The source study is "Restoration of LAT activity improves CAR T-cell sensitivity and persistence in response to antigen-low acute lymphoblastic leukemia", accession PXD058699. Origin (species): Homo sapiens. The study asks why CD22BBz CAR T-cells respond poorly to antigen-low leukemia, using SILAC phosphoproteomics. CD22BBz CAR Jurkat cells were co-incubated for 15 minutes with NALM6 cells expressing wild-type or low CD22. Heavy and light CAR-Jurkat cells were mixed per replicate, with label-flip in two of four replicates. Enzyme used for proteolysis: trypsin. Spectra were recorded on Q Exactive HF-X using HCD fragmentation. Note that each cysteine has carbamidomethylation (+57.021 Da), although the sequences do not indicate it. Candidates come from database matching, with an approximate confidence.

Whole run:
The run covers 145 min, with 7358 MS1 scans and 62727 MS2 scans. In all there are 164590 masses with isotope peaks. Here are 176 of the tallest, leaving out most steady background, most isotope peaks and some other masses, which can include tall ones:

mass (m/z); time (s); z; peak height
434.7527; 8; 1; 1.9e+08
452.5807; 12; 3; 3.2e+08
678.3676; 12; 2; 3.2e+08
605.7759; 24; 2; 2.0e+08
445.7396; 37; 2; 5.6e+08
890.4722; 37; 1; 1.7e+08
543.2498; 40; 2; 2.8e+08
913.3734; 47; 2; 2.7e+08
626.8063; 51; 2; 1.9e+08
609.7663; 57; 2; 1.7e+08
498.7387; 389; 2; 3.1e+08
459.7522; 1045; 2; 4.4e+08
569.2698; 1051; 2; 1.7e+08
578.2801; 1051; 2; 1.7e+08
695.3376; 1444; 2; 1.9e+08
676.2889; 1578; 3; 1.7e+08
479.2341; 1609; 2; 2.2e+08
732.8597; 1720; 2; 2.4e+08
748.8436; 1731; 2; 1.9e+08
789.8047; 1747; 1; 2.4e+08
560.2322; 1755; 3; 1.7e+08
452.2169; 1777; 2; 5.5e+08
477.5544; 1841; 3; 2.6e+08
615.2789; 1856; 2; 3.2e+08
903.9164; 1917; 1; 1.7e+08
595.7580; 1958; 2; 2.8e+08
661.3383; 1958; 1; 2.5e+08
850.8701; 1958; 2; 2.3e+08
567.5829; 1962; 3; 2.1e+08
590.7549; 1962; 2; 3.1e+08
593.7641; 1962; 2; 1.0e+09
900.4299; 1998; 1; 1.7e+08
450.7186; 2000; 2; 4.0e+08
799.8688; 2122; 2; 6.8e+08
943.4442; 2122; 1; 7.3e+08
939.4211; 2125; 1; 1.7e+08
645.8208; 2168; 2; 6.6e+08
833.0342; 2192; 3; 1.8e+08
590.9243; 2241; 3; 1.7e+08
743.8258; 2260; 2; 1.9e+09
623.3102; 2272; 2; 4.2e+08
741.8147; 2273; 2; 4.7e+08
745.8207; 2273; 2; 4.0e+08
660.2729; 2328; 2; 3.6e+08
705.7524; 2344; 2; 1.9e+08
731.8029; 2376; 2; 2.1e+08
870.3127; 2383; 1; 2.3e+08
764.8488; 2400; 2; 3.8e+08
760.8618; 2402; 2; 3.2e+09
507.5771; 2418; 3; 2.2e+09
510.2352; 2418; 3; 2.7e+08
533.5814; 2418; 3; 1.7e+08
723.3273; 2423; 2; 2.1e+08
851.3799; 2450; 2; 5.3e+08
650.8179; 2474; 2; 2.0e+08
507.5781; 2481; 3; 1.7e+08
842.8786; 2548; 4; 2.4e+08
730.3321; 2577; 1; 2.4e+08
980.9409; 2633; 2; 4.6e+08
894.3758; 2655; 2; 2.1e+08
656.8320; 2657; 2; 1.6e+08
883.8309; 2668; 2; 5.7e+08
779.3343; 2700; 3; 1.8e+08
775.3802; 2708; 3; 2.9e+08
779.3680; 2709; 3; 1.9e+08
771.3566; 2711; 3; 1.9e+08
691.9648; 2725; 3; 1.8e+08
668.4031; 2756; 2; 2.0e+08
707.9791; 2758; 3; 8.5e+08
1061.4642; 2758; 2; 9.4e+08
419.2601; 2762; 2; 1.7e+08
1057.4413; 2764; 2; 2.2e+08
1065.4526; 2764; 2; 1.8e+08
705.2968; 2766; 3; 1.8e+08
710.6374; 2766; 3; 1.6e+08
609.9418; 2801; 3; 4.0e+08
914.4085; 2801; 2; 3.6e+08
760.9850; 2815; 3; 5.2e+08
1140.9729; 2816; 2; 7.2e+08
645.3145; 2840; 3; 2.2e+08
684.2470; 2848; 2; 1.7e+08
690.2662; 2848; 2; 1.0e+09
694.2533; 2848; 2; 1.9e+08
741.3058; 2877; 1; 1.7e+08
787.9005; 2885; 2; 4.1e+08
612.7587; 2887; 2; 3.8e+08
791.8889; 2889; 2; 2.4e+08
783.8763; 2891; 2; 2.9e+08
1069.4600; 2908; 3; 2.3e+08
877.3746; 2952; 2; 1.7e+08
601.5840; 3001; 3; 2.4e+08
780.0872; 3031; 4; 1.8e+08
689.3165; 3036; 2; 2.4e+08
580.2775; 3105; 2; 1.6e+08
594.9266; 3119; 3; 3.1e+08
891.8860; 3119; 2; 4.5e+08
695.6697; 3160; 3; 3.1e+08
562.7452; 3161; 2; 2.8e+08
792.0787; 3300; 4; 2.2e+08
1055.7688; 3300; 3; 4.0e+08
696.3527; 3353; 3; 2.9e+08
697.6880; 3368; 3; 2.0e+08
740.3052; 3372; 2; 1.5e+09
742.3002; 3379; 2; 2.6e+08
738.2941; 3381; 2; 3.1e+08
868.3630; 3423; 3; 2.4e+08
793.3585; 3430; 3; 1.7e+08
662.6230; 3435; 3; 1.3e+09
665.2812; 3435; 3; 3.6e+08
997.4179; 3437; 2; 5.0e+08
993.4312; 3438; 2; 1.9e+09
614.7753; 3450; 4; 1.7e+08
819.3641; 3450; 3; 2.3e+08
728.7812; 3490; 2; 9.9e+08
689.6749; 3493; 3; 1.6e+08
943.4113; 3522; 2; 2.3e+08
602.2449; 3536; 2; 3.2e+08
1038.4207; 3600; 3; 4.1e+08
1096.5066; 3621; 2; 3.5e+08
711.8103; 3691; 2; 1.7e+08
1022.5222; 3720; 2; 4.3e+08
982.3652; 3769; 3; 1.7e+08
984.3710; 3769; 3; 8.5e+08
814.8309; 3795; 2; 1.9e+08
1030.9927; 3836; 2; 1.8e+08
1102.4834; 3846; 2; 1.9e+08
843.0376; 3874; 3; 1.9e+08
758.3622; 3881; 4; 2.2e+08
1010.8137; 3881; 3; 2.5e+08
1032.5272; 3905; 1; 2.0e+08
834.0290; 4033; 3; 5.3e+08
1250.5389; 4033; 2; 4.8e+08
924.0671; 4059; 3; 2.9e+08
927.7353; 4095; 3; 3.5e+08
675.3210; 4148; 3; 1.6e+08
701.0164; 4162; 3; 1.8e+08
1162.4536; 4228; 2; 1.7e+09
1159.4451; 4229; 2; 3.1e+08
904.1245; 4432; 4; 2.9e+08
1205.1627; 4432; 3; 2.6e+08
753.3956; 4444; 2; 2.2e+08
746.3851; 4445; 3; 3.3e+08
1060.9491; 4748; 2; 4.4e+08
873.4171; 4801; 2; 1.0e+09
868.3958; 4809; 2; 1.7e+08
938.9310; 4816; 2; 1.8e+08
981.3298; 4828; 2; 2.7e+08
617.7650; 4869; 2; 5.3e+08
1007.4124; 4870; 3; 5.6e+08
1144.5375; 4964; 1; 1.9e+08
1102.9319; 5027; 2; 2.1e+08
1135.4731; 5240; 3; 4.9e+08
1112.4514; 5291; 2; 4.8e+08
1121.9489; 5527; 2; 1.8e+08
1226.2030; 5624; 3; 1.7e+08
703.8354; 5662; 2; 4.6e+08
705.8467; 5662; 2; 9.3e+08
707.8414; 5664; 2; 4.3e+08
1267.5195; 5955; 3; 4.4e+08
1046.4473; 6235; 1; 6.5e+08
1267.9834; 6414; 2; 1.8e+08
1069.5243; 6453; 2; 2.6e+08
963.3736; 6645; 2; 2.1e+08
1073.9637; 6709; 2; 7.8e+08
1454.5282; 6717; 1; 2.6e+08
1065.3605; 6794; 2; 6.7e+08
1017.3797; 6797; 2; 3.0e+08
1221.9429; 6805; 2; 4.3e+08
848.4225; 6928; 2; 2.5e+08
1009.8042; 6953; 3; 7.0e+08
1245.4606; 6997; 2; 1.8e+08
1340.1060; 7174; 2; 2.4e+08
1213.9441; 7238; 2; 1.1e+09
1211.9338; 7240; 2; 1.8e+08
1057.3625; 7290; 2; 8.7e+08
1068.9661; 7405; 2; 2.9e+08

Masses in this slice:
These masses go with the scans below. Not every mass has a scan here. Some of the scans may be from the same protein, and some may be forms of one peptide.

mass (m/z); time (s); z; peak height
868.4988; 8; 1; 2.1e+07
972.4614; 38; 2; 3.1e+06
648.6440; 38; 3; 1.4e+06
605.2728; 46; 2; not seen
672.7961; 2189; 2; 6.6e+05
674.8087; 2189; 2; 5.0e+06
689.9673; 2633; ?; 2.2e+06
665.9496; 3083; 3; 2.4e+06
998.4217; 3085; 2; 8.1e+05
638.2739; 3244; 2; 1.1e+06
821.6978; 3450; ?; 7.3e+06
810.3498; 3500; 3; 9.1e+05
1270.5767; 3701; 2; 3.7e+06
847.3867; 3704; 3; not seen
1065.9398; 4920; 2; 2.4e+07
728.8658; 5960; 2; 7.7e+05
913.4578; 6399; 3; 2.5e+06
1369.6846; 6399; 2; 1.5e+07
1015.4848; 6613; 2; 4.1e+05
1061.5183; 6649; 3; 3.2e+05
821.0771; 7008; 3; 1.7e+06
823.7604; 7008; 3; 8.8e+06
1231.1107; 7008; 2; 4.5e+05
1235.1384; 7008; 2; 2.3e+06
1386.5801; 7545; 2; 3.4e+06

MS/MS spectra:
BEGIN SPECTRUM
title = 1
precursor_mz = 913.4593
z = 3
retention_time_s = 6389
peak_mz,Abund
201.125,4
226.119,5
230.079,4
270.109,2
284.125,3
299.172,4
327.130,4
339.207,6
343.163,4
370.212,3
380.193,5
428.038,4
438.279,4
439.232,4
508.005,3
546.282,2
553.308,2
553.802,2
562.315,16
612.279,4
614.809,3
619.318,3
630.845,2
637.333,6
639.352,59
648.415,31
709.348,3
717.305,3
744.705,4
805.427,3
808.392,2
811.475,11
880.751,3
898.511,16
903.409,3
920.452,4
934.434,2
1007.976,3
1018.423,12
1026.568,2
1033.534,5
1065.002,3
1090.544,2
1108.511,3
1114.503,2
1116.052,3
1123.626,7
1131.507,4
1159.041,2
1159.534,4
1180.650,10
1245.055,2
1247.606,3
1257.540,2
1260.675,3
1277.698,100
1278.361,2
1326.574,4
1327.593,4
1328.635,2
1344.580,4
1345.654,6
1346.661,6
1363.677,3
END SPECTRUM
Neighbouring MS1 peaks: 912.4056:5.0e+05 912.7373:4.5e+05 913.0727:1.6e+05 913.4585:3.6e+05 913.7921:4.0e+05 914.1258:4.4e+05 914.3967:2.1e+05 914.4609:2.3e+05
Rank 1: ANLAS[Phospho]PTPADIGSSVPGPQSYPIVTGR[Label:13C(6)]
Conf.: 0.80
Runners-up: ANLASPT[Phospho]PADIGSSVPGPQSYPIVTGR[Label:13C(6)] 0.20
Localization is not certain.
Source protein: Paired box protein Pax-5 (PAX5, Q02548)
Fragment ions for the leading candidate:
- y12, 1277.70
- y12++, 639.35
- y6, 648.42
- y8, 898.51
- y10++, 562.32
- b10, 1018.42
- y7, 811.48
- y11, 1180.65
- y10, 1123.63
- y3, 339.21
- b7-H3PO4, 637.33
- int(PGPQ), 380.19
- b11-H3PO4, 1033.53
- int(PQ), 226.12
- int(VT), 201.13
- b3, 299.17
- b5-H3PO4, 439.23
- b14-H2O, 1344.58
- y4, 438.28
- b10-H3PO4, 920.45
- b11, 1131.51
- b7-H2O, 717.31
- b15-H3PO4, 1363.68
- y12-NH3, 1260.68
- b9, 903.41
- b4, 370.21
- b9-H3PO4, 805.43
- int(PAD), 284.13
- b13-H2O, 1257.54
- y10-NH3++, 553.80
- y10-H2O++, 553.31
- b12-H3PO4, 1090.54
- y12-NH3++, 630.85
- y9, 1026.57
- b11-NH3, 1114.50

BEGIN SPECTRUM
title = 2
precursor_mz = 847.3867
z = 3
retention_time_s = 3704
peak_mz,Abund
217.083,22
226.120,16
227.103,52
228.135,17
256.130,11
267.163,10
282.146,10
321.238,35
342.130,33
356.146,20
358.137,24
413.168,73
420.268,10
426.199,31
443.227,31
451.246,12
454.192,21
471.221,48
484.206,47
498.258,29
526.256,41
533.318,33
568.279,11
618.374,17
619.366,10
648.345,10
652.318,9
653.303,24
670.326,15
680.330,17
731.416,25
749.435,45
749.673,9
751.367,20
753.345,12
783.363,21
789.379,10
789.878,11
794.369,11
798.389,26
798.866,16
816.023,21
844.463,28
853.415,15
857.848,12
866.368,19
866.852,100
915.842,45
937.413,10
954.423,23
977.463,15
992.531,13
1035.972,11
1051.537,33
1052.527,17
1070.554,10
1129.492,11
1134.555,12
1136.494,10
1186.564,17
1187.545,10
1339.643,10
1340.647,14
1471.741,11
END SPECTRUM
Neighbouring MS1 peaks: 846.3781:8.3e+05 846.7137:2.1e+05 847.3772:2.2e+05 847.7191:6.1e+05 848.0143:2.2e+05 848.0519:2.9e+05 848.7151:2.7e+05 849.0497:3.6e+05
Rank 1: AGDNIPEEQPVAST[Phospho]PTTVSDGENK[Label:2H(4)]
Conf.: 0.50
Runners-up: AGDNIPEEQPVAS[Phospho]TPTTVSDGENK[Label:2H(4)] 0.30
Localization is not certain.
Source protein: Thioredoxin-related transmembrane protein 2 (TMX2, Q9Y320), if the peptide is right
Fragment ions for the leading candidate:
- b5, 471.22
- y10++, 526.26
- y10, 1051.54
- a5, 443.23
- y6, 653.30
- b4, 358.14
- b9, 954.42
- b5-NH3, 454.19
- y8, 853.42
- y11-H3PO4, 1134.56
- y4, 451.25
- b6, 568.28

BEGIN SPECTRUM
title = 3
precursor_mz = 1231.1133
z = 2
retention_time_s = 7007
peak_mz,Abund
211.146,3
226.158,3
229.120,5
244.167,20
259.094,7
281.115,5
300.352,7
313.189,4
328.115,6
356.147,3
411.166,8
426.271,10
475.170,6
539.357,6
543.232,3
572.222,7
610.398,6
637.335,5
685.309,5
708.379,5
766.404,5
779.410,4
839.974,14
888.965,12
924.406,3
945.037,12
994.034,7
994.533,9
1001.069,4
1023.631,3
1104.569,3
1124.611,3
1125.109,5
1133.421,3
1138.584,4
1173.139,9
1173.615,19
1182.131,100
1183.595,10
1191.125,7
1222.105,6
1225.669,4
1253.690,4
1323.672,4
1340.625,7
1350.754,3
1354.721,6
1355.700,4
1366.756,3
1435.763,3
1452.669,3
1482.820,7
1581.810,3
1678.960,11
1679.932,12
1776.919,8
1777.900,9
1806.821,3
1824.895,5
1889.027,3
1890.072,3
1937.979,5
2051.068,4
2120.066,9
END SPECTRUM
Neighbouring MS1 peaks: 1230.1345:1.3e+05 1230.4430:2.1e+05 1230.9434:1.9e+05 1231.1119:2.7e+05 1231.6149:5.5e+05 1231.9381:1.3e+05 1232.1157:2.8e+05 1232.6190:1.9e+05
Rank 1: DTEEPLPVKESDQTLAALLS[Phospho]PK
Conf.: 0.99
Source protein: Protein SON (SON, P18583)
Fragment ions:
- prec-H3PO4++, 1182.13
- y2, 244.17
- y16-H3PO4++, 839.97
- y18-H3PO4++, 945.04
- y16++, 888.97
- y16-H3PO4, 1678.96
- y4-H3PO4, 426.27
- y18++ M+1, 994.53
- y3, 411.17
- y16, 1776.92
- y14-H3PO4, 1482.82
- int(EE), 259.09
- b5, 572.22
- b12, 1340.63
- y18++, 994.03
- y5-H3PO4, 539.36
- b3-H2O, 328.12
- b4, 475.17
- y6-H3PO4, 610.40
- y13-H3PO4, 1354.72
- prec-H2O++, 1222.11
- y6, 708.38
- b17, 1824.90
- b6, 685.31
- y21-H3PO4++ M+1, 1125.11
- b18, 1937.98
- y5, 637.34
- y12, 1323.67
- y3-H3PO4, 313.19
- b19, 2051.07
- y7, 779.41
- y10-NH3, 1104.57
- int(EEP), 356.15
- y2-H2O, 226.16
- int(PL), 211.15
- y21-H3PO4++, 1124.61
- y10-H3PO4, 1023.63

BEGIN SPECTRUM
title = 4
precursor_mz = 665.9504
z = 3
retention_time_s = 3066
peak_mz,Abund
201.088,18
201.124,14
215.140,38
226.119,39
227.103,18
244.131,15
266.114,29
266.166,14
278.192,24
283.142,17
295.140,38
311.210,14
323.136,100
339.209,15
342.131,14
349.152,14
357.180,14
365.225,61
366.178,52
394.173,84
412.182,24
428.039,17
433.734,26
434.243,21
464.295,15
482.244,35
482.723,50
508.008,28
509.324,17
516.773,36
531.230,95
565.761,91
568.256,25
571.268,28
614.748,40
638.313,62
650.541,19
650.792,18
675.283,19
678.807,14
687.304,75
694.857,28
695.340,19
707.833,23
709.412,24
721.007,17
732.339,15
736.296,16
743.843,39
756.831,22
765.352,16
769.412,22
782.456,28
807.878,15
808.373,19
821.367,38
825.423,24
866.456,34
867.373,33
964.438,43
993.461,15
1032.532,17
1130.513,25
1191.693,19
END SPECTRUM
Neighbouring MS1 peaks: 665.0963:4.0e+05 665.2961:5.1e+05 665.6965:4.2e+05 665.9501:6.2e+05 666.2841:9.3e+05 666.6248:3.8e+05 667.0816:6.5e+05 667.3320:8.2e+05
Rank 1: EGPGALGGEPS[Phospho]PPTHS[Phospho]PSR[Label:13C(6)]
Conf.: 0.85
Source protein: Protein KRBA1 (KRBA1, A5PL33)
Fragment ions:
- b4-H2O, 323.14
- y10-H3PO4++, 565.76
- b5-H2O, 394.17
- y13-H3PO4++, 687.30
- y3, 365.23
- y8++, 482.72
- y8, 964.44
- y10++, 614.75
- y14-H3PO4++, 743.84
- int(PGA), 226.12
- y8-H3PO4, 866.46
- b3-H2O, 266.11
- y8-H3PO4++, 433.73
- y10-H3PO4, 1130.51
- b5, 412.18
- y7-H3PO4, 769.41
- y4-H3PO4, 434.24
- y16-H3PO4++ M+1, 808.37
- int(EP), 227.10
- int(GPGA), 283.14
- y13++, 736.30
- y16-H3PO4++, 807.88
- int(LGGE), 357.18

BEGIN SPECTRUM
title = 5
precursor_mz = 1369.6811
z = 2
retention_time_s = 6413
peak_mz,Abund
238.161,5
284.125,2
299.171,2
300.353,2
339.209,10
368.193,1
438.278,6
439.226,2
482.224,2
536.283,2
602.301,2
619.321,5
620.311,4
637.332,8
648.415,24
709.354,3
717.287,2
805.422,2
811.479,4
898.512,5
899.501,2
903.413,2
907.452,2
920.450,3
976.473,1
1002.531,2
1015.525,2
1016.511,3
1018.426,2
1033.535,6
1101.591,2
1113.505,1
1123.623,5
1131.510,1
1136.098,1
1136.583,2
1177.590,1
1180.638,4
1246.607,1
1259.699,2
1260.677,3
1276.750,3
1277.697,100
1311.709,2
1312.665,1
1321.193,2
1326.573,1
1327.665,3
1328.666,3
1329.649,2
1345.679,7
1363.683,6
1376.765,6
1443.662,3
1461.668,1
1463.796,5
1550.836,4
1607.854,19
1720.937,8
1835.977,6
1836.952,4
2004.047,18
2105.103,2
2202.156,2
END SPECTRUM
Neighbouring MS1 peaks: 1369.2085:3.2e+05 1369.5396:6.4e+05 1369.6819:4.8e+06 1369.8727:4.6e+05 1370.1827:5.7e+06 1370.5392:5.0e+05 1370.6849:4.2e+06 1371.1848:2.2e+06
Rank 1: ANLAS[Phospho]PTPADIGSSVPGPQSYPIVTGR[Label:13C(6)]
Conf.: 0.99
Source protein: Paired box protein Pax-5 (PAX5, Q02548)
Fragment ions:
- y12, 1277.70
- y6, 648.42
- y16, 1607.85
- y20, 2004.05
- y3, 339.21
- y17, 1720.94
- b7-H3PO4, 637.33
- y13, 1376.77
- b15-H3PO4, 1363.68
- b11-H3PO4, 1033.54
- y18, 1835.98
- y4, 438.28
- y10, 1123.62
- y14, 1463.80
- y2, 238.16
- y8, 898.51
- y15, 1550.84
- y7, 811.48
- y11, 1180.64
- b10-H3PO4, 920.45
- b15-H2O, 1443.66
- y12-NH3, 1260.68
- b10, 1018.43
- b9-H3PO4, 805.42
- int(PAD), 284.13
- b3, 299.17
- b6-H3PO4, 536.28
- y20++, 1002.53
- y22, 2202.16
- y22++, 1101.59
- y21, 2105.10
- int(PTPAD), 482.22
- y23-H3PO4++, 1136.10
- b13-H3PO4, 1177.59
- b15, 1461.67
- b11-H2O, 1113.51
- b11, 1131.51

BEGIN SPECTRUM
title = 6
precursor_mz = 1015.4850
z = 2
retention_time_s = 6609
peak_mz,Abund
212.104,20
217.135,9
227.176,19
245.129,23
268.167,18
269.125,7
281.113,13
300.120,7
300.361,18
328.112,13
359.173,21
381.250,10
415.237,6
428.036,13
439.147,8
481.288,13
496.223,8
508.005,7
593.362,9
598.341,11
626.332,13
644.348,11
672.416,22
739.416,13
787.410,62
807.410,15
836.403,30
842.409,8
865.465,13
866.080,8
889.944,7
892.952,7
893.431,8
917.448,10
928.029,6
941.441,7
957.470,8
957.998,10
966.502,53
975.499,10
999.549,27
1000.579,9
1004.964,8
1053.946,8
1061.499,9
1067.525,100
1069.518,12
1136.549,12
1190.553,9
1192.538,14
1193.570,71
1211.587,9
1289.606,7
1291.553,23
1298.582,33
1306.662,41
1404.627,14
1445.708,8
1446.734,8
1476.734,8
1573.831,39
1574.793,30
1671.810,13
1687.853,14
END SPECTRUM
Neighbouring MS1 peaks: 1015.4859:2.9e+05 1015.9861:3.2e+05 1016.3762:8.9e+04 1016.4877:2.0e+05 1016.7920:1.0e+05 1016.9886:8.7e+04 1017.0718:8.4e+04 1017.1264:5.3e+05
Rank 1: FPNPGLLGS[Phospho]PYYYSAAAR[Label:13C(6)]
Conf.: 0.99
Source protein: Paired box protein Pax-5 (PAX5, Q02548)
Fragment ions:
- y9, 1067.53
- y11-H3PO4, 1193.57
- y15-H3PO4++, 787.41
- prec-H3PO4++, 966.50
- y12-H3PO4, 1306.66
- y15-H3PO4, 1573.83
- y15++, 836.40
- y11, 1291.55
- b2, 245.13
- b3, 359.17
- int(PN), 212.10
- int(LL), 227.18
- int(PGL), 268.17
- y7, 807.41
- y12, 1404.63
- y16-H3PO4, 1687.85
- b7, 739.42
- b9-H3PO4, 865.47
- y15, 1671.81
- b6, 626.33
- y5, 481.29
- y10-H3PO4, 1136.55
- y6, 644.35
- a6, 598.34
- int(PGLL), 381.25
- a2, 217.14
- b5-NH3, 496.22
- y16++, 893.43
- y17-H3PO4++, 892.95
- int(NPG), 269.13

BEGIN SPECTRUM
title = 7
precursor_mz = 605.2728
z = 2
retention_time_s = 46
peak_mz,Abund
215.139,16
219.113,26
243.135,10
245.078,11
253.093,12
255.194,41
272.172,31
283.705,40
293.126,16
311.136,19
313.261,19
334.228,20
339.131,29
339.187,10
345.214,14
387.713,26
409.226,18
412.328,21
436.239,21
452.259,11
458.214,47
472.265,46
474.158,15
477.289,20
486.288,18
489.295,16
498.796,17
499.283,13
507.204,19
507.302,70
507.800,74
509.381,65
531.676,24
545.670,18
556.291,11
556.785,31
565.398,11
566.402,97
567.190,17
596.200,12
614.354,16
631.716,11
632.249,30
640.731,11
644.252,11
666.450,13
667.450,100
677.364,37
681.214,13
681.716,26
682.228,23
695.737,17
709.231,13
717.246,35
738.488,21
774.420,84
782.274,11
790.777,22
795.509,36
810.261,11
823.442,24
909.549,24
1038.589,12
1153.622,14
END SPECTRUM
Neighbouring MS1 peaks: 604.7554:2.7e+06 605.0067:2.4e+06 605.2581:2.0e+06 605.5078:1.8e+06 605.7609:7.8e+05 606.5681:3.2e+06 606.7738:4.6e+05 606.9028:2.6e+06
Rank 1: NGS[Phospho]PPPGAPSSR[Label:13C(6)]
Conf.: 0.60
Source protein: TSC22 domain family protein 4 (TSC22D4, Q9Y3Q8), if the peptide is right
Fragment ions:
- y8, 774.42
- y7, 677.36
- y8++, 387.71
- y9++, 436.24
- y4, 452.26
- y7++, 339.19

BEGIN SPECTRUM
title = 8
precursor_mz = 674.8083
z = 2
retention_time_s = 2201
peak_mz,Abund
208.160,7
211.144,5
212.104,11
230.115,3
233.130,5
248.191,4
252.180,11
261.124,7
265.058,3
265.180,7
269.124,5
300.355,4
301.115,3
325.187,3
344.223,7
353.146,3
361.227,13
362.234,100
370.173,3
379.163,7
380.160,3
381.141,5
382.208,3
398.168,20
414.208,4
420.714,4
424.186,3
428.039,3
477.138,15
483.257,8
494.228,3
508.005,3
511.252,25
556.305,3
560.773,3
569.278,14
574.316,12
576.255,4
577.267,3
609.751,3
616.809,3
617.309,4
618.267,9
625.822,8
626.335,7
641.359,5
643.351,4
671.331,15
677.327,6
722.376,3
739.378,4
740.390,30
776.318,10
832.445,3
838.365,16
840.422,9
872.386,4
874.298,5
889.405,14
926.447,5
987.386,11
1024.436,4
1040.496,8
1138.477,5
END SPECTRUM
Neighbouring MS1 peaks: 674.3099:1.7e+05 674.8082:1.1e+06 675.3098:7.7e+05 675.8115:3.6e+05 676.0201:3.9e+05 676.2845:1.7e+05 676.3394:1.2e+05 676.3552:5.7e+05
Rank 1: LPNGEPS[Phospho]PDPGGK[Label:2H(4)]
Conf.: 0.99
Source protein: TSC22 domain family protein 4 (TSC22D4, Q9Y3Q8)
Fragment ions:
- y4, 362.23
- y8-H3PO4, 740.39
- b5, 511.25
- int(PNGE), 398.17
- y8, 838.37
- int(PS[Phospho]PD), 477.14
- y12-H3PO4++, 569.28
- b9-H3PO4, 889.41
- y6, 574.32
- int(PN), 212.10
- b9, 987.39
- y12++, 618.27
- prec-H3PO4++, 625.82
- y11-H3PO4, 1040.50
- a5, 483.26
- y3, 265.18
- y2, 208.16
- y4-H2O, 344.22
- b7-H3PO4, 677.33
- int(PNG), 269.12
- y11, 1138.48
- y10-H3PO4, 926.45
- b2, 211.14
- y10, 1024.44
- int(PDPGG), 424.19
- b4, 382.21
- y6-H2O, 556.31
- int(NGE), 301.12
- b5-NH3, 494.23
- int(PS[Phospho]), 265.06
- b3, 325.19
- y12-NH3++, 609.75

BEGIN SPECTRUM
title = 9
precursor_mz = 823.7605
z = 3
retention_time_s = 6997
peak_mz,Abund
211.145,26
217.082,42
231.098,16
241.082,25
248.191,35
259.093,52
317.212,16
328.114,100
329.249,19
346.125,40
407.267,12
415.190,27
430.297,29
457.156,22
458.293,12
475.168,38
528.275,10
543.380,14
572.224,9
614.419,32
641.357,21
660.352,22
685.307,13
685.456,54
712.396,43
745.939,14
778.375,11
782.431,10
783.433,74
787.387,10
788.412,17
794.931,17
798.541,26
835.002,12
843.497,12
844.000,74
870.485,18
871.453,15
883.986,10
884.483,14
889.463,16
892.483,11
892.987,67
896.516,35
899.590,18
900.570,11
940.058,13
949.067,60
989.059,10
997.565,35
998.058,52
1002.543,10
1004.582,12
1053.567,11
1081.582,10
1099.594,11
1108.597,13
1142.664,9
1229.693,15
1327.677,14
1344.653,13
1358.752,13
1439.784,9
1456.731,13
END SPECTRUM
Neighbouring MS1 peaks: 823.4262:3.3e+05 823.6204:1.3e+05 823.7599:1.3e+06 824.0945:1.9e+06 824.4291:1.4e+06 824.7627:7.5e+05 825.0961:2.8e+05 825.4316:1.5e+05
Against scan 3, the neutral mass is about 8.05 Da heavier. Shared peaks include scan 3's b4, b5 and b6. Shifted by that mass, divided by the ion's charge: scan 3's y16++ to 892.99, y18++ to 998.06.
Rank 1: DTEEPLPVK[Label:2H(4)]ESDQTLAALLS[Phospho]PK[Label:2H(4)]
Conf.: 0.99
Source protein: Protein SON (SON, P18583)
Fragment ions:
- b3-H2O, 328.11
- y16-H3PO4++, 844.00
- y7, 783.43
- y16++, 892.99
- y18-H3PO4++, 949.07
- y7-H3PO4, 685.46
- y18++, 998.06
- int(EE), 259.09
- y6, 712.40
- b2, 217.08
- b3, 346.13
- b4, 475.17
- y2, 248.19
- y9, 997.57
- y8, 896.52
- y6-H3PO4, 614.42
- y4-H3PO4, 430.30
- y3, 415.19
- int(PL), 211.15
- y8-H3PO4, 798.54
- int(EE-H2O), 241.08
- int(PVK[Label:2H(4)]ESD), 660.35
- b4-H2O, 457.16
- y5, 641.36
- int(PVK[Label:2H(4)]), 329.25
- y9-H3PO4, 899.59
- y14++, 794.93
- y3-H3PO4, 317.21
- int(TE), 231.10
- y14-H3PO4++, 745.94
- y5-H3PO4, 543.38
- y12, 1327.68
- y16-NH3++, 884.48
- y13, 1456.73
- y10-NH3, 1108.60
- b6, 685.31
- y13-H3PO4, 1358.75
- b12, 1344.65
- int(PLPV), 407.27
- int(PVK[Label:2H(4)]E), 458.29
- y19-H2O++, 1053.57
- b14-H2O++, 778.38
- b14++, 787.39
- y16-H2O++, 883.99
- y18-H2O++, 989.06
- y4, 528.28
- b5, 572.22

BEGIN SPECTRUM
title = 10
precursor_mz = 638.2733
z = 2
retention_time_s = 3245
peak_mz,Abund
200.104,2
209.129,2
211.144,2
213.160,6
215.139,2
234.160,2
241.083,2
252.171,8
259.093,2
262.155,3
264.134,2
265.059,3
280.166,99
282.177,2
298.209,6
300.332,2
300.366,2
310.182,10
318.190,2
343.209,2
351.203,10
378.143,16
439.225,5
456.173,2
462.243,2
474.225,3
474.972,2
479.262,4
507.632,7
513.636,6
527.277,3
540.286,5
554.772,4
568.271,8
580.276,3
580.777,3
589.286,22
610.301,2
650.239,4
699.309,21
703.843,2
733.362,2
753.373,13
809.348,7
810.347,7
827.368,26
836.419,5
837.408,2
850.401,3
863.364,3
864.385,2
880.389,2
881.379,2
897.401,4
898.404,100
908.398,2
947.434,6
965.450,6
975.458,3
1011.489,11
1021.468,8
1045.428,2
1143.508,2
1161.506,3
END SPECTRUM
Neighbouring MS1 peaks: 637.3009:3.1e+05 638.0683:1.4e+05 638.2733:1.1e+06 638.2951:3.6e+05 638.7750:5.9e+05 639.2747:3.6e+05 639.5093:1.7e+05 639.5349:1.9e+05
Rank 1: S[Phospho]PLAQMEEER[Label:13C(6)]
Conf.: 0.99
Source protein: Septin-7 (SEPTIN7, Q16181)
Fragment ions:
- y7, 898.40
- b3-H3PO4, 280.17
- y6, 827.37
- prec-H3PO4++, 589.29
- y5, 699.31
- b3, 378.14
- y8, 1011.49
- b4-H3PO4, 351.20
- y2, 310.18
- y4, 568.27
- y6-NH3, 810.35
- y3, 439.23
- y9++, 554.77
- b5-H3PO4, 479.26
- b2, 265.06
- int(EE-H2O), 241.08
- y7-NH3, 881.38
- int(PL), 211.14
- y7-H2O, 880.39
- b6-H3PO4, 610.30
- int(EE), 259.09
- int(AQ), 200.10

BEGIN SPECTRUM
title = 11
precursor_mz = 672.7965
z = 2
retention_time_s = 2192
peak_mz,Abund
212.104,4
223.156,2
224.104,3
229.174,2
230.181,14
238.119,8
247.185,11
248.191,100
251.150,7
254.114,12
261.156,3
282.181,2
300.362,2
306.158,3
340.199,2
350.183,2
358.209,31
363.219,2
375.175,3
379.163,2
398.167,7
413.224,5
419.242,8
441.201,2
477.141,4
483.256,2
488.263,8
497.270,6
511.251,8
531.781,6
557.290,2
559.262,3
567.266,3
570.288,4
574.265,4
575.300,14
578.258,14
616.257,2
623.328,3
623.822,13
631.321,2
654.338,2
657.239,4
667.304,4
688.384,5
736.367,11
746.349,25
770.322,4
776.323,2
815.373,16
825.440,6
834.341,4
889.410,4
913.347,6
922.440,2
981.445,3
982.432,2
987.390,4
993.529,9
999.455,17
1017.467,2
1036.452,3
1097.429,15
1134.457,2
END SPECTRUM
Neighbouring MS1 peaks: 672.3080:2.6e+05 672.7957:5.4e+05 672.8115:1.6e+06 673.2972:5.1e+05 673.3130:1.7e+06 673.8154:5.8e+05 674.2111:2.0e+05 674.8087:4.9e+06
Against scan 8, the neutral mass is about 4.02 Da lighter. The peaks in common include scan 8's b5 and b9. Shifted by that mass: scan 8's y3 to 261.16, y4 to 358.21, y6 to 570.29, y8 to 834.34, y11 to 1134.46.
Rank 1: LPNGEPS[Phospho]PDPGGK
Conf.: 0.99
Source protein: TSC22 domain family protein 4 (TSC22D4, Q9Y3Q8)
Fragment ions:
- y4, 358.21
- y8-H3PO4, 736.37
- b5, 511.25
- y8, 834.34
- b9-H3PO4, 889.41
- y6, 570.29
- b9, 987.39
- y12-H3PO4++, 567.27
- y11-H3PO4, 1036.45
- y3, 261.16
- y4-H2O, 340.20
- a5, 483.26
- y12++, 616.26
- y10-H3PO4, 922.44
- y11, 1134.46

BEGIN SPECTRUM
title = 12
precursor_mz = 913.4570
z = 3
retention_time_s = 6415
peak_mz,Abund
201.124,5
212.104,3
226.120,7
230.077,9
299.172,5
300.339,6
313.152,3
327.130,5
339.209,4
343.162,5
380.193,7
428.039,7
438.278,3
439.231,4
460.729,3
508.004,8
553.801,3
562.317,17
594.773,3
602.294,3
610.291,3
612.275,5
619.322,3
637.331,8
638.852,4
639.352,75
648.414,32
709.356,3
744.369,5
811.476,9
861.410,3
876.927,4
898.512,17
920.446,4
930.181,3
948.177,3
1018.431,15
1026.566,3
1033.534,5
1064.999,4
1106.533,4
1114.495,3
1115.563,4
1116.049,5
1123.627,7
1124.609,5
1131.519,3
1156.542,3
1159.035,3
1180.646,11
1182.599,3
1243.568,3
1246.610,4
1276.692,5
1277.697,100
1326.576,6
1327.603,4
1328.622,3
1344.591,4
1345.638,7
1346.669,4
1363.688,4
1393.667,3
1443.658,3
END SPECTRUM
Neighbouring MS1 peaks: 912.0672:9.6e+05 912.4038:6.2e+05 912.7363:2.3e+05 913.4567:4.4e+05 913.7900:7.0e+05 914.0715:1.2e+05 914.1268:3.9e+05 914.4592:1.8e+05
Same neutral mass as scan 5, at another charge and at about the same time. The peaks in common include scan 5's y3, y4, y6, y7, y8, y10, y11 and y12.
Rank 1: ANLAS[Phospho]PTPADIGSSVPGPQSYPIVTGR[Label:13C(6)]
Conf.: 0.70
Runners-up: ANLASPT[Phospho]PADIGSSVPGPQSYPIVTGR[Label:13C(6)] 0.30
Localization is not certain.
Source protein: Paired box protein Pax-5 (PAX5, Q02548)
Fragment ions for the leading candidate:
- y12, 1277.70
- y12++, 639.35
- y6, 648.41
- y10++, 562.32
- y8, 898.51
- b10, 1018.43
- y11, 1180.65
- y7, 811.48
- b7-H3PO4, 637.33
- y10, 1123.63
- int(PQ), 226.12
- int(PGPQ), 380.19
- b11-H3PO4, 1033.53
- b3, 299.17
- int(VT), 201.12
- b15-H3PO4, 1363.69
- b14-H2O, 1344.59
- y3, 339.21
- b10-H3PO4, 920.45
- b5-H3PO4, 439.23
- b15-H2O, 1443.66
- b11, 1131.52
- y9, 1026.57
- y4, 438.28
- y10-NH3++, 553.80
- int(PQS), 313.15
- b11-NH3, 1114.50

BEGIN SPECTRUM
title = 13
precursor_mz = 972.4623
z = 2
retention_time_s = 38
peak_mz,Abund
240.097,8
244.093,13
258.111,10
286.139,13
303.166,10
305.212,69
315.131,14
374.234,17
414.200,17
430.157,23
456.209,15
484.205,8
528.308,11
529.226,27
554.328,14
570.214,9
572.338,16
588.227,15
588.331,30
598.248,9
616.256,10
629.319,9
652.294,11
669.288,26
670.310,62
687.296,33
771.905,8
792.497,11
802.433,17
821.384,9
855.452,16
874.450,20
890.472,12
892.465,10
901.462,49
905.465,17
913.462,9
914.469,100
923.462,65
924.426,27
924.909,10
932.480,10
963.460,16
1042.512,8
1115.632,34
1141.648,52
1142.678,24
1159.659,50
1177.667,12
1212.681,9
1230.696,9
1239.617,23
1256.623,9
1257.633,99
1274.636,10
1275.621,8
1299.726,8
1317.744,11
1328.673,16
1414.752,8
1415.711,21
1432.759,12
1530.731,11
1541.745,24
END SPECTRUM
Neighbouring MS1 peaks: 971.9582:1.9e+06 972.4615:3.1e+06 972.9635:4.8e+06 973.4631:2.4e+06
Rank 1: VGEQDSAPTQEK[Label:2H(4)]PTS[Phospho]PGK[Label:2H(4)]
Conf.: 0.98
Source protein: Sorbin and SH3 domain-containing protein 1 (SORBS1, Q9BX66)
Fragment ions:
- y11, 1257.63
- y3, 305.21
- y6, 670.31
- y11-H3PO4, 1159.66
- b7, 687.30
- int(PTQEK[Label:2H(4)]), 588.33
- b5, 529.23
- b7-H2O, 669.29
- b15-H3PO4, 1541.75
- y11-H2O, 1239.62
- int(GEQD), 430.16
- y13, 1415.71
- b4, 414.20
- y7, 802.43
- y4-H3PO4, 374.23
- prec-H2O++, 963.46
- y12, 1328.67
- y6-H3PO4, 572.34
- int(PTQE), 456.21
- int(GEQ), 315.13
- int(QD), 244.09
- b3, 286.14
- y14-H3PO4, 1432.76
- y14, 1530.73
- y6-H2O, 652.29
- b6, 616.26
- int(EQ), 258.11
- b12-H2O, 1256.62
- y12-H3PO4, 1230.70
- y15-NH3++, 821.38
- y11++, 629.32
- y8-H2O, 913.46
- b6-H2O, 598.25
- y9-NH3, 1042.51
- int(EQ-H2O), 240.10

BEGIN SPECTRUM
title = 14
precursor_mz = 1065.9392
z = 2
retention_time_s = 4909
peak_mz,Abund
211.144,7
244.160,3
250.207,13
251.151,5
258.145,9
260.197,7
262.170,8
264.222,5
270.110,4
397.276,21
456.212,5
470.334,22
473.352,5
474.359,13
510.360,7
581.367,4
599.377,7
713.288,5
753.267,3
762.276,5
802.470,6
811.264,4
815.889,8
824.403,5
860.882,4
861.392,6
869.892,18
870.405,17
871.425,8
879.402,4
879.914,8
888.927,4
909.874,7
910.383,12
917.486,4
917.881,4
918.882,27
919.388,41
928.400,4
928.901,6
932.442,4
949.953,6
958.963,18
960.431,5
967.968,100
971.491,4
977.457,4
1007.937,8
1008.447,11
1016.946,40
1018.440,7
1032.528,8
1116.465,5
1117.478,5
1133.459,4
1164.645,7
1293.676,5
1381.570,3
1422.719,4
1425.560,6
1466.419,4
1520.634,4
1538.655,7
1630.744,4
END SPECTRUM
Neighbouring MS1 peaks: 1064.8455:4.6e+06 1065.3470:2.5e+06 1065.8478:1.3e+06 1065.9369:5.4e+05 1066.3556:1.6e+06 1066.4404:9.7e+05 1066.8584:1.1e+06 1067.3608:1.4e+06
Rank 1: ASES[Phospho]S[Phospho]SEEK[Label:2H(4)]DDYEIFVK[Label:2H(4)]
Conf.: 0.25
Runners-up: AS[Phospho]ESSS[Phospho]EEK[Label:2H(4)]DDYEIFVK[Label:2H(4)] 0.20; AS[Phospho]ES[Phospho]SSEEK[Label:2H(4)]DDYEIFVK[Label:2H(4)] 0.15; AS[Phospho]ESS[Phospho]SEEK[Label:2H(4)]DDYEIFVK[Label:2H(4)] 0.15
Localization is not certain.
Source protein: Protein SON (SON, P18583), if the peptide is right
Fragment ions for the leading candidate:
- prec-H3PO4++, 1016.95
- y3, 397.28
- y2, 250.21
- y8, 1032.53
- y4, 510.36
- y9, 1164.65
- y6, 802.47
- b13-H3PO4++, 762.28
- y10, 1293.68
- y7, 917.49
- b13++, 811.26
- b3-H2O, 270.11
- y11, 1422.72

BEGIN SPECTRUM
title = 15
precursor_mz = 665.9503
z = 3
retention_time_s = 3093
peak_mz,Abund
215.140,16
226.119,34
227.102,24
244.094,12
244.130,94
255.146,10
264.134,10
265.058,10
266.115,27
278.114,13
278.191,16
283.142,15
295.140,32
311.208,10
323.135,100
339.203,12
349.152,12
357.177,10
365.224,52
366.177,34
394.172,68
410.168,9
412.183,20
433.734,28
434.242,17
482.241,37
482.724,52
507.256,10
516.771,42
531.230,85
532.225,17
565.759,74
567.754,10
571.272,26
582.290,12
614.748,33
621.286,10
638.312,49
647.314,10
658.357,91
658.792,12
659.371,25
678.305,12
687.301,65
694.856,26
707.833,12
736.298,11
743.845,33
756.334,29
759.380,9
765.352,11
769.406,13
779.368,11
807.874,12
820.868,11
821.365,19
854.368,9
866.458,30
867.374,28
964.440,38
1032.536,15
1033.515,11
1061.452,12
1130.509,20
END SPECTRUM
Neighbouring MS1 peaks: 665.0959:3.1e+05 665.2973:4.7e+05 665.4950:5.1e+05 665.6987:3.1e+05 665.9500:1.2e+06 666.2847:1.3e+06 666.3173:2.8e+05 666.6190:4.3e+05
Same precursor as scan 4 and at about the same time. Recurring here: that scan's b5, y3, y8, y8++, y10++ and y13++.
Rank 1: EGPGALGGEPS[Phospho]PPTHS[Phospho]PSR[Label:13C(6)]
Conf.: 0.98
Source protein: Protein KRBA1 (KRBA1, A5PL33)
Fragment ions:
- b4-H2O, 323.14
- y10-H3PO4++, 565.76
- b5-H2O, 394.17
- y13-H3PO4++, 687.30
- y8++, 482.72
- y3, 365.22
- y8, 964.44
- int(PGA), 226.12
- y14-H3PO4++, 743.85
- y10++, 614.75
- y8-H3PO4, 866.46
- y7, 867.37
- y8-H3PO4++, 433.73
- b3-H2O, 266.12
- int(EP), 227.10
- y10-H3PO4, 1130.51
- b5, 412.18
- y4-H3PO4, 434.24
- y4, 532.23
- int(GPGA), 283.14
- y7-H3PO4, 769.41
- y12-H3PO4++, 658.79
- int(PGAL), 339.20
- int(GGE), 244.09
- y16-H3PO4++, 807.87
- b7, 582.29
- y15-H3PO4++, 779.37
- y13++, 736.30
- int(LGGE), 357.18
- b6-H2O, 507.26
- int(PS[Phospho]), 265.06

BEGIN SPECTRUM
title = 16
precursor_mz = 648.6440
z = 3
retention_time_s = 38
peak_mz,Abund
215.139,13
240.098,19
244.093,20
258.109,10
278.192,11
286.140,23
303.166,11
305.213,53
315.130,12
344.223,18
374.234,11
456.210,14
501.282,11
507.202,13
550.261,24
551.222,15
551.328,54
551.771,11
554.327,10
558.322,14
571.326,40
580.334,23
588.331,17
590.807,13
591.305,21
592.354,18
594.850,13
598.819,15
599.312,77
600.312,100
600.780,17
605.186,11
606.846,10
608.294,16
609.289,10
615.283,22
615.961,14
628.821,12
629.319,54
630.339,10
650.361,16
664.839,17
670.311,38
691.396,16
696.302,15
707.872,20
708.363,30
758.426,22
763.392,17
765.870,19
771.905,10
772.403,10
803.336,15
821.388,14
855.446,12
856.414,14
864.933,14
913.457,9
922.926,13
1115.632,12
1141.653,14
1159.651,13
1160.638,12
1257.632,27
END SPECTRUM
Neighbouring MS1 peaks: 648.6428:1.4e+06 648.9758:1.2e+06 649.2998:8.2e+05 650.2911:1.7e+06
The same neutral mass as scan 13, in a different charge state and at about the same time. The peaks in common include that scan's b3, y3, y6, y11 and y11++.
Rank 1: VGEQDSAPTQEK[Label:2H(4)]PTS[Phospho]PGK[Label:2H(4)]
Conf.: 0.90
Source protein: Sorbin and SH3 domain-containing protein 1 (SORBS1, Q9BX66)
Fragment ions:
- y11++, 629.32
- y3, 305.21
- y6, 670.31
- y13++, 708.36
- y11, 1257.63
- y11-H3PO4++, 580.33
- b3, 286.14
- y14++, 765.87
- int(PTQEK[Label:2H(4)]), 588.33
- y12++, 664.84
- y15-NH3++, 821.39
- int(PTQE), 456.21
- y11-H3PO4, 1159.65
- y17++, 922.93
- int(GEQ), 315.13
- y4-H3PO4, 374.23
- y8-H2O, 913.46

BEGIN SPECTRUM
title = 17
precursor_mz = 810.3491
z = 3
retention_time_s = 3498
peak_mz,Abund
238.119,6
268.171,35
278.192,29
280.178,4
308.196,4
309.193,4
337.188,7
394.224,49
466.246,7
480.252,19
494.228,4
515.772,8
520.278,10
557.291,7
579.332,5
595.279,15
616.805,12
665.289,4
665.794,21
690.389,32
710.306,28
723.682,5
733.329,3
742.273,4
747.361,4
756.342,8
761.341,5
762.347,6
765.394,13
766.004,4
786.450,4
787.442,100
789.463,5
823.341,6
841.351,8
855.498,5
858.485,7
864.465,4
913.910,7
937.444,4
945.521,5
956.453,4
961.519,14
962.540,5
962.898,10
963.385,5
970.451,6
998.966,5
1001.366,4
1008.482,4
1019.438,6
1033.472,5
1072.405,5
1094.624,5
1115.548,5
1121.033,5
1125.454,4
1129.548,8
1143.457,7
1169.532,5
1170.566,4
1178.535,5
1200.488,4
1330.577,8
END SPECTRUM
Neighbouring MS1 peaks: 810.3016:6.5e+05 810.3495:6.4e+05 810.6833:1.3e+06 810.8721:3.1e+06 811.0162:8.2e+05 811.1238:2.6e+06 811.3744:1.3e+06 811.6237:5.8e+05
Rank 1: EMEHNTVCAAGTS[Phospho]PVGEIGEEK[Label:2H(4)]
Conf.: 0.85
Source protein: Protein SON (SON, P18583)
Fragment ions:
- y9, 961.52
- y7, 765.39
- y10-H3PO4++, 515.77
- b7, 841.35
- y4, 466.25
- b10, 1143.46
- b7-H2O, 823.34
- b9, 1072.41
- y5, 579.33
- b11, 1200.49
- y8, 864.47
- b10-H2O, 1125.45
- b6, 742.27
- y2, 280.18
- b8, 1001.37

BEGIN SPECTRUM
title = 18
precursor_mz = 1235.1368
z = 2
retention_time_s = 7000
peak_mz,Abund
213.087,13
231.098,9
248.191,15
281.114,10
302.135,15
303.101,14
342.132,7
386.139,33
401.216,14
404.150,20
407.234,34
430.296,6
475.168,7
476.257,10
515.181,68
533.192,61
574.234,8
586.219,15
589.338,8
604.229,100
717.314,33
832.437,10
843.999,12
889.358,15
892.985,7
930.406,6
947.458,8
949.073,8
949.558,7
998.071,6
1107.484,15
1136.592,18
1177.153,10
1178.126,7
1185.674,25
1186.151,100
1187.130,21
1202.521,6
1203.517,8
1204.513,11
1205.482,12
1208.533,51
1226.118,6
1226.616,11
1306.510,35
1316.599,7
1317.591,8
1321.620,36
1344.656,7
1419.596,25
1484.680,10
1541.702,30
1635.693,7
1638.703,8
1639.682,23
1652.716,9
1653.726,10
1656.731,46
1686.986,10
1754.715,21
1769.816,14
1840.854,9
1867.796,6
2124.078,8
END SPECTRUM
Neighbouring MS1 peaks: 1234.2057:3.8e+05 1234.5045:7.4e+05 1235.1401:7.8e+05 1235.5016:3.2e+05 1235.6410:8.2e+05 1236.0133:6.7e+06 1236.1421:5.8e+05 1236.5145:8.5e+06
Rank 1: DTEEPLPVK[Label:2H(4)]ESDQTLAALLS[Phospho]PK[Label:2H(4)]
Conf.: 0.45
Runners-up: DTEEPLPVK[Label:2H(4)]ESDQT[Phospho]LAALLSPK[Label:2H(4)] 0.05
Localization is not certain.
Source protein: Protein SON (SON, P18583), if the peptide is right
Fragment ions for the leading candidate:
- prec-H3PO4++, 1186.15
- y2, 248.19
- y16-H3PO4++, 844.00
- prec-NH3++, 1226.62
- y16-H3PO4, 1686.99
- y18-H3PO4++, 949.07
- b20-H3PO4, 2124.08
- y16++, 892.99
- b12, 1344.66
- b4, 475.17
- prec-H2O++, 1226.12
- y18++, 998.07
- y4-H3PO4, 430.30

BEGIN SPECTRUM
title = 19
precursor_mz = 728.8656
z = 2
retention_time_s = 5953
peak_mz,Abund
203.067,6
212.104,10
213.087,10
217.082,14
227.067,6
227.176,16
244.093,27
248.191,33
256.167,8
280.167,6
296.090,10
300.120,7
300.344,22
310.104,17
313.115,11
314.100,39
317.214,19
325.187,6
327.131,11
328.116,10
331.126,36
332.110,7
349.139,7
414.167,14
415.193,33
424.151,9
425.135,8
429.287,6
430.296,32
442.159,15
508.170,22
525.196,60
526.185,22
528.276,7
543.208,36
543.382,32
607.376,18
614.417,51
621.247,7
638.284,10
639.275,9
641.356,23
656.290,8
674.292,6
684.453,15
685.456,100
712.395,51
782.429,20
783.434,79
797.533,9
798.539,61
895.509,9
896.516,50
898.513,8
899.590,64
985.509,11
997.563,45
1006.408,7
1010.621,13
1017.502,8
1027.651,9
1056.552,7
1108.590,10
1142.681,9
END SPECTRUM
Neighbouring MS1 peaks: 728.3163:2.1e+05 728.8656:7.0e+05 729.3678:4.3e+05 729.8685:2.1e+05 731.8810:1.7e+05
Relative to scan 9, this peptide measures about 1012.54 Da lighter. Recurring here: scan 9's y2, y3, y4, y5, y6, y7, y8 and y9. Moved by the same mass: that scan's b12 to 332.11 (b3 here).
Rank 1: ESDQTLAALLS[Phospho]PK[Label:2H(4)]
Conf.: 0.99
Source protein: Protein SON (SON, P18583)
Fragment ions:
- y7-H3PO4, 685.46
- y7, 783.43
- y9-H3PO4, 899.59
- y8-H3PO4, 798.54
- y6-H3PO4, 614.42
- y6, 712.40
- y8, 896.52
- y9, 997.56
- b3-H2O, 314.10
- int(SDQ), 331.13
- b5-H2O, 543.21
- y2, 248.19
- y3, 415.19
- y5-H3PO4, 543.38
- y4-H3PO4, 430.30
- int(DQ), 244.09
- y5, 641.36
- y3-H3PO4, 317.21
- int(LL), 227.18
- b4-H2O, 442.16
- b2, 217.08
- int(SDQ-H2O), 313.12
- y10-NH3, 1108.59
- y10-H3PO4, 1027.65
- y11-H3PO4, 1142.68
- b6-H2O, 656.29
- int(LAA), 256.17
- y4, 528.28
- b3, 332.11
- int(SD), 203.07
- b6, 674.29

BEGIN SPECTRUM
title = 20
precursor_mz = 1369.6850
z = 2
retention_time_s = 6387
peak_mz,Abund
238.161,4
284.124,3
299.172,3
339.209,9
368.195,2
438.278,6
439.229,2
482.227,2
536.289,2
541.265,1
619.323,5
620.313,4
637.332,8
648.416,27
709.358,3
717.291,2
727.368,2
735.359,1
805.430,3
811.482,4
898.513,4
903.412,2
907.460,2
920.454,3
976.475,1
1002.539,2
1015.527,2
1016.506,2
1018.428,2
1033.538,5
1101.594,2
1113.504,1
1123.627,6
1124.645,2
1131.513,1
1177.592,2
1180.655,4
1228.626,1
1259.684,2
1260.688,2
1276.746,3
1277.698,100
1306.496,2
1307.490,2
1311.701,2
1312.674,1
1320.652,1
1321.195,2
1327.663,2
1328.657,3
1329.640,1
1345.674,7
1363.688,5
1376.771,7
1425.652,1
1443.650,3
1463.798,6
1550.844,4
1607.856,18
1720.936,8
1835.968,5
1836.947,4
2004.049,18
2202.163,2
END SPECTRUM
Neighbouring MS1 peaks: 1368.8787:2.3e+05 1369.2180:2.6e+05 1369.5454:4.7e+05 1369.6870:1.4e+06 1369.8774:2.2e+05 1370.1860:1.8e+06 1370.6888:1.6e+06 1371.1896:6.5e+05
Same precursor as scan 5 and at about the same time. The peaks in common include that scan's y15, y16, y17, y18, y20, y20++, y22 and y22++.
Rank 1: ANLAS[Phospho]PTPADIGSSVPGPQSYPIVTGR[Label:13C(6)]
Conf.: 0.98
Source protein: Paired box protein Pax-5 (PAX5, Q02548)
Fragment ions:
- y12, 1277.70
- y6, 648.42
- y16, 1607.86
- y20, 2004.05
- y3, 339.21
- b7-H3PO4, 637.33
- y17, 1720.94
- y13, 1376.77
- y14, 1463.80
- y4, 438.28
- y10, 1123.63
- b15-H3PO4, 1363.69
- y18, 1835.97
- b11-H3PO4, 1033.54
- y15, 1550.84
- y8, 898.51
- y7, 811.48
- y2, 238.16
- y11, 1180.66
- b15-H2O, 1443.65
- b9-H3PO4, 805.43
- b10-H3PO4, 920.45
- b3, 299.17
- int(PAD), 284.12
- y12-NH3, 1260.69
- b5-H3PO4, 439.23
- b10, 1018.43
- y20++, 1002.54
- y22, 2202.16
- b6-H3PO4, 536.29
- y12-H2O, 1259.68
- b13-H3PO4, 1177.59
- y22++, 1101.59
- b9, 903.41
- b7-H2O, 717.29
- int(PTPAD), 482.23
- b11-H2O, 1113.50
- b11, 1131.51
- int(PADIGS), 541.27

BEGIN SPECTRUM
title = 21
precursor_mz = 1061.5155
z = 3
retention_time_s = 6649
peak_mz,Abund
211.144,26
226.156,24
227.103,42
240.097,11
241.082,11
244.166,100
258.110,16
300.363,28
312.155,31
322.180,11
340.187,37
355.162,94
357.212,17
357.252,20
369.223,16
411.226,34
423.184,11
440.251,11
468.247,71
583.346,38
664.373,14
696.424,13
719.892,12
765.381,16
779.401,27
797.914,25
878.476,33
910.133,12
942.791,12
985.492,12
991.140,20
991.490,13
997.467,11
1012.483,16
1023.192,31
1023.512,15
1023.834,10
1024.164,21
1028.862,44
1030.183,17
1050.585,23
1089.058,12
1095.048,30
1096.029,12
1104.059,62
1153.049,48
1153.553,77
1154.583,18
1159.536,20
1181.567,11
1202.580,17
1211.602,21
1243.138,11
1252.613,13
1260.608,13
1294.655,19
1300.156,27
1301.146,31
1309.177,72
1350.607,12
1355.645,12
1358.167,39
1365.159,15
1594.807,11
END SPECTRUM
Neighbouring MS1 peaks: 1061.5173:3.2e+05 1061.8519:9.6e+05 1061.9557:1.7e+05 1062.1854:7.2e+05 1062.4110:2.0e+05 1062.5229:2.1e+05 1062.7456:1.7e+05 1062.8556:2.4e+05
Rank 1: LPEQPVDVPSEIADSS[Phospho]MTRPQELPELPK
Conf.: 0.50
Runners-up: LPEQPVDVPSEIADS[Phospho]SMTRPQELPELPK 0.45
Localization is not certain.
Source protein: Protein SON (SON, P18583)
Fragment ions for the leading candidate:
- y2, 244.17
- int(PEQ), 355.16
- y20++ M+1, 1153.55
- y24-H3PO4++, 1309.18
- b4, 468.25
- y20-H3PO4++, 1104.06
- y20++, 1153.05
- prec-H3PO4+++, 1028.86
- int(PE), 227.10
- y24++, 1358.17
- y5, 583.35
- b3, 340.19
- int(PVDV), 411.23
- b8, 878.48
- int(PVD), 312.16
- b24-H3PO4++, 1300.16
- b7, 779.40
- b2, 211.14
- y14-H3PO4++, 797.91
- y2-H2O, 226.16
- y9, 1050.59
- y3, 357.25
- y21++, 1202.58
- int(EQ), 258.11
- b6, 664.37
- y6, 696.42
- y12++, 719.89
- a4, 440.25
- b3-H2O, 322.18
- int(EQ-H2O), 240.10

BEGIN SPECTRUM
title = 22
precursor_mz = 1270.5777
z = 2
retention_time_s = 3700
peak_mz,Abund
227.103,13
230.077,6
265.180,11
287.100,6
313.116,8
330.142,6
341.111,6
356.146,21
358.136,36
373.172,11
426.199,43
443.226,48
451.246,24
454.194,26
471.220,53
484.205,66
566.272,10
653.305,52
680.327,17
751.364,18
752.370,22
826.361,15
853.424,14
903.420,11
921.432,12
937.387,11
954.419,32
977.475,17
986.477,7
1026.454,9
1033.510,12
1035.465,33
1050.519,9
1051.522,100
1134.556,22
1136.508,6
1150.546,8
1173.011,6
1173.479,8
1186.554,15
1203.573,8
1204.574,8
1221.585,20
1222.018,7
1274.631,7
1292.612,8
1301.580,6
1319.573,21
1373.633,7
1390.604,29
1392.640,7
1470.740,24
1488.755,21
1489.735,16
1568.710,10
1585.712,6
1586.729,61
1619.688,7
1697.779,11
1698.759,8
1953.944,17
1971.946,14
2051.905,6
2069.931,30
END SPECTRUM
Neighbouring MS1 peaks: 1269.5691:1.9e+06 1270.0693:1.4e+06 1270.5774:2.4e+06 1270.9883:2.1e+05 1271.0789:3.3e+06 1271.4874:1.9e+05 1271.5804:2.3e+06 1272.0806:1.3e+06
Rank 1: AGDNIPEEQPVAST[Phospho]PTTVSDGENK[Label:2H(4)]
Conf.: 0.98
Source protein: Thioredoxin-related transmembrane protein 2 (TMX2, Q9Y320)
Fragment ions:
- y10, 1051.52
- int(PEEQ), 484.21
- y15, 1586.73
- b5, 471.22
- y6, 653.31
- a5, 443.23
- b4, 358.14
- y19++, 1035.47
- b9, 954.42
- y19, 2069.93
- y13, 1390.60
- b5-NH3, 454.19
- y4, 451.25
- y7, 752.37
- y11-H3PO4, 1134.56
- y15-H3PO4, 1488.76
- int(PEE), 356.15
- y12, 1319.57
- b12, 1221.59
- int(PEEQPV), 680.33
- b8, 826.36
- y19-H3PO4, 1971.95
- y8, 853.42
- int(PE), 227.10
- y10-H2O, 1033.51
- y16-NH3, 1697.78
- y2, 265.18
- b9-NH3, 937.39
- y15-H2O, 1568.71
- y5, 566.27
- y19-H2O++, 1026.45
- b11, 1150.55
- b12-H2O M+1, 1204.57
- b12-H2O, 1203.57
- y19-H3PO4++, 986.48
- int(DN), 230.08
- int(GDN), 287.10
- b4-NH3, 341.11
- y19-H2O, 2051.91
- a4, 330.14

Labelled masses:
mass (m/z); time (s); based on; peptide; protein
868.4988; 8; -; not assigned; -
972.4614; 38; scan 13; VGEQDSAPTQEK[Label:2H(4)]PTS[Phospho]PGK[Label:2H(4)]; SORBS1
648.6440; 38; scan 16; VGEQDSAPTQEK[Label:2H(4)]PTS[Phospho]PGK[Label:2H(4)]; SORBS1
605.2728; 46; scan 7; NGS[Phospho]PPPGAPSSR[Label:13C(6)] (uncertain); TSC22D4, if the peptide is right
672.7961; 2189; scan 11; LPNGEPS[Phospho]PDPGGK; TSC22D4
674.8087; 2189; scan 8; LPNGEPS[Phospho]PDPGGK[Label:2H(4)]; TSC22D4
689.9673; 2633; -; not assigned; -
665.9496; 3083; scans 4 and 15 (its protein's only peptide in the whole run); EGPGALGGEPS[Phospho]PPTHS[Phospho]PSR[Label:13C(6)]; KRBA1 (rests on one peptide)
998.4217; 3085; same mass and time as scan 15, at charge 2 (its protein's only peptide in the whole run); EGPGALGGEPS[Phospho]PPTHS[Phospho]PSR[Label:13C(6)]; KRBA1 (rests on one peptide)
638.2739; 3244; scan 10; S[Phospho]PLAQMEEER[Label:13C(6)]; SEPTIN7
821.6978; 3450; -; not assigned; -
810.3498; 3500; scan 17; EMEHNTVCAAGTS[Phospho]PVGEIGEEK[Label:2H(4)]; SON
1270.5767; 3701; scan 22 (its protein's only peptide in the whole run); AGDNIPEEQPVAST[Phospho]PTTVSDGENK[Label:2H(4)]; TMX2 (rests on one peptide)
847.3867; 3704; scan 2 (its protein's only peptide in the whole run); AGDNIPEEQPVAST[Phospho]PTTVSDGENK[Label:2H(4)] (uncertain); TMX2, if the peptide is right (rests on one peptide)
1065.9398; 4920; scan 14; ASES[Phospho]S[Phospho]SEEK[Label:2H(4)]DDYEIFVK[Label:2H(4)] (only a guess); SON, if the peptide is right
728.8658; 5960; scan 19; ESDQTLAALLS[Phospho]PK[Label:2H(4)]; SON
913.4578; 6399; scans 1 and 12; ANLAS[Phospho]PTPADIGSSVPGPQSYPIVTGR[Label:13C(6)] (site uncertain); PAX5
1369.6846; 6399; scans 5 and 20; ANLAS[Phospho]PTPADIGSSVPGPQSYPIVTGR[Label:13C(6)]; PAX5
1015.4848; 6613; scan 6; FPNPGLLGS[Phospho]PYYYSAAAR[Label:13C(6)]; PAX5
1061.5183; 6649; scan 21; LPEQPVDVPSEIADSS[Phospho]MTRPQELPELPK (site uncertain); SON
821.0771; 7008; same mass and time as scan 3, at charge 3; DTEEPLPVKESDQTLAALLS[Phospho]PK; SON
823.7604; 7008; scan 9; DTEEPLPVK[Label:2H(4)]ESDQTLAALLS[Phospho]PK[Label:2H(4)]; SON
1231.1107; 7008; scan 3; DTEEPLPVKESDQTLAALLS[Phospho]PK; SON
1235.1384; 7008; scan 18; DTEEPLPVK[Label:2H(4)]ESDQTLAALLS[Phospho]PK[Label:2H(4)] (only a guess); SON, if the peptide is right
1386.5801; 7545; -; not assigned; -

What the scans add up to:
- Scans 1, 5, 6, 12 and 20: 2 peptides of Paired box protein Pax-5 (PAX5, Q02548). These scans cover residues 279-305 and 360-377 of its 391 residues.
- Scans 3, 9, 17, 19 and 21: 4 peptides of Protein SON (SON, P18583). These scans cover residues 339-366, 1544-1565 and 1678-1699 of its 2426 residues. Scans 14 and 18 may belong here too.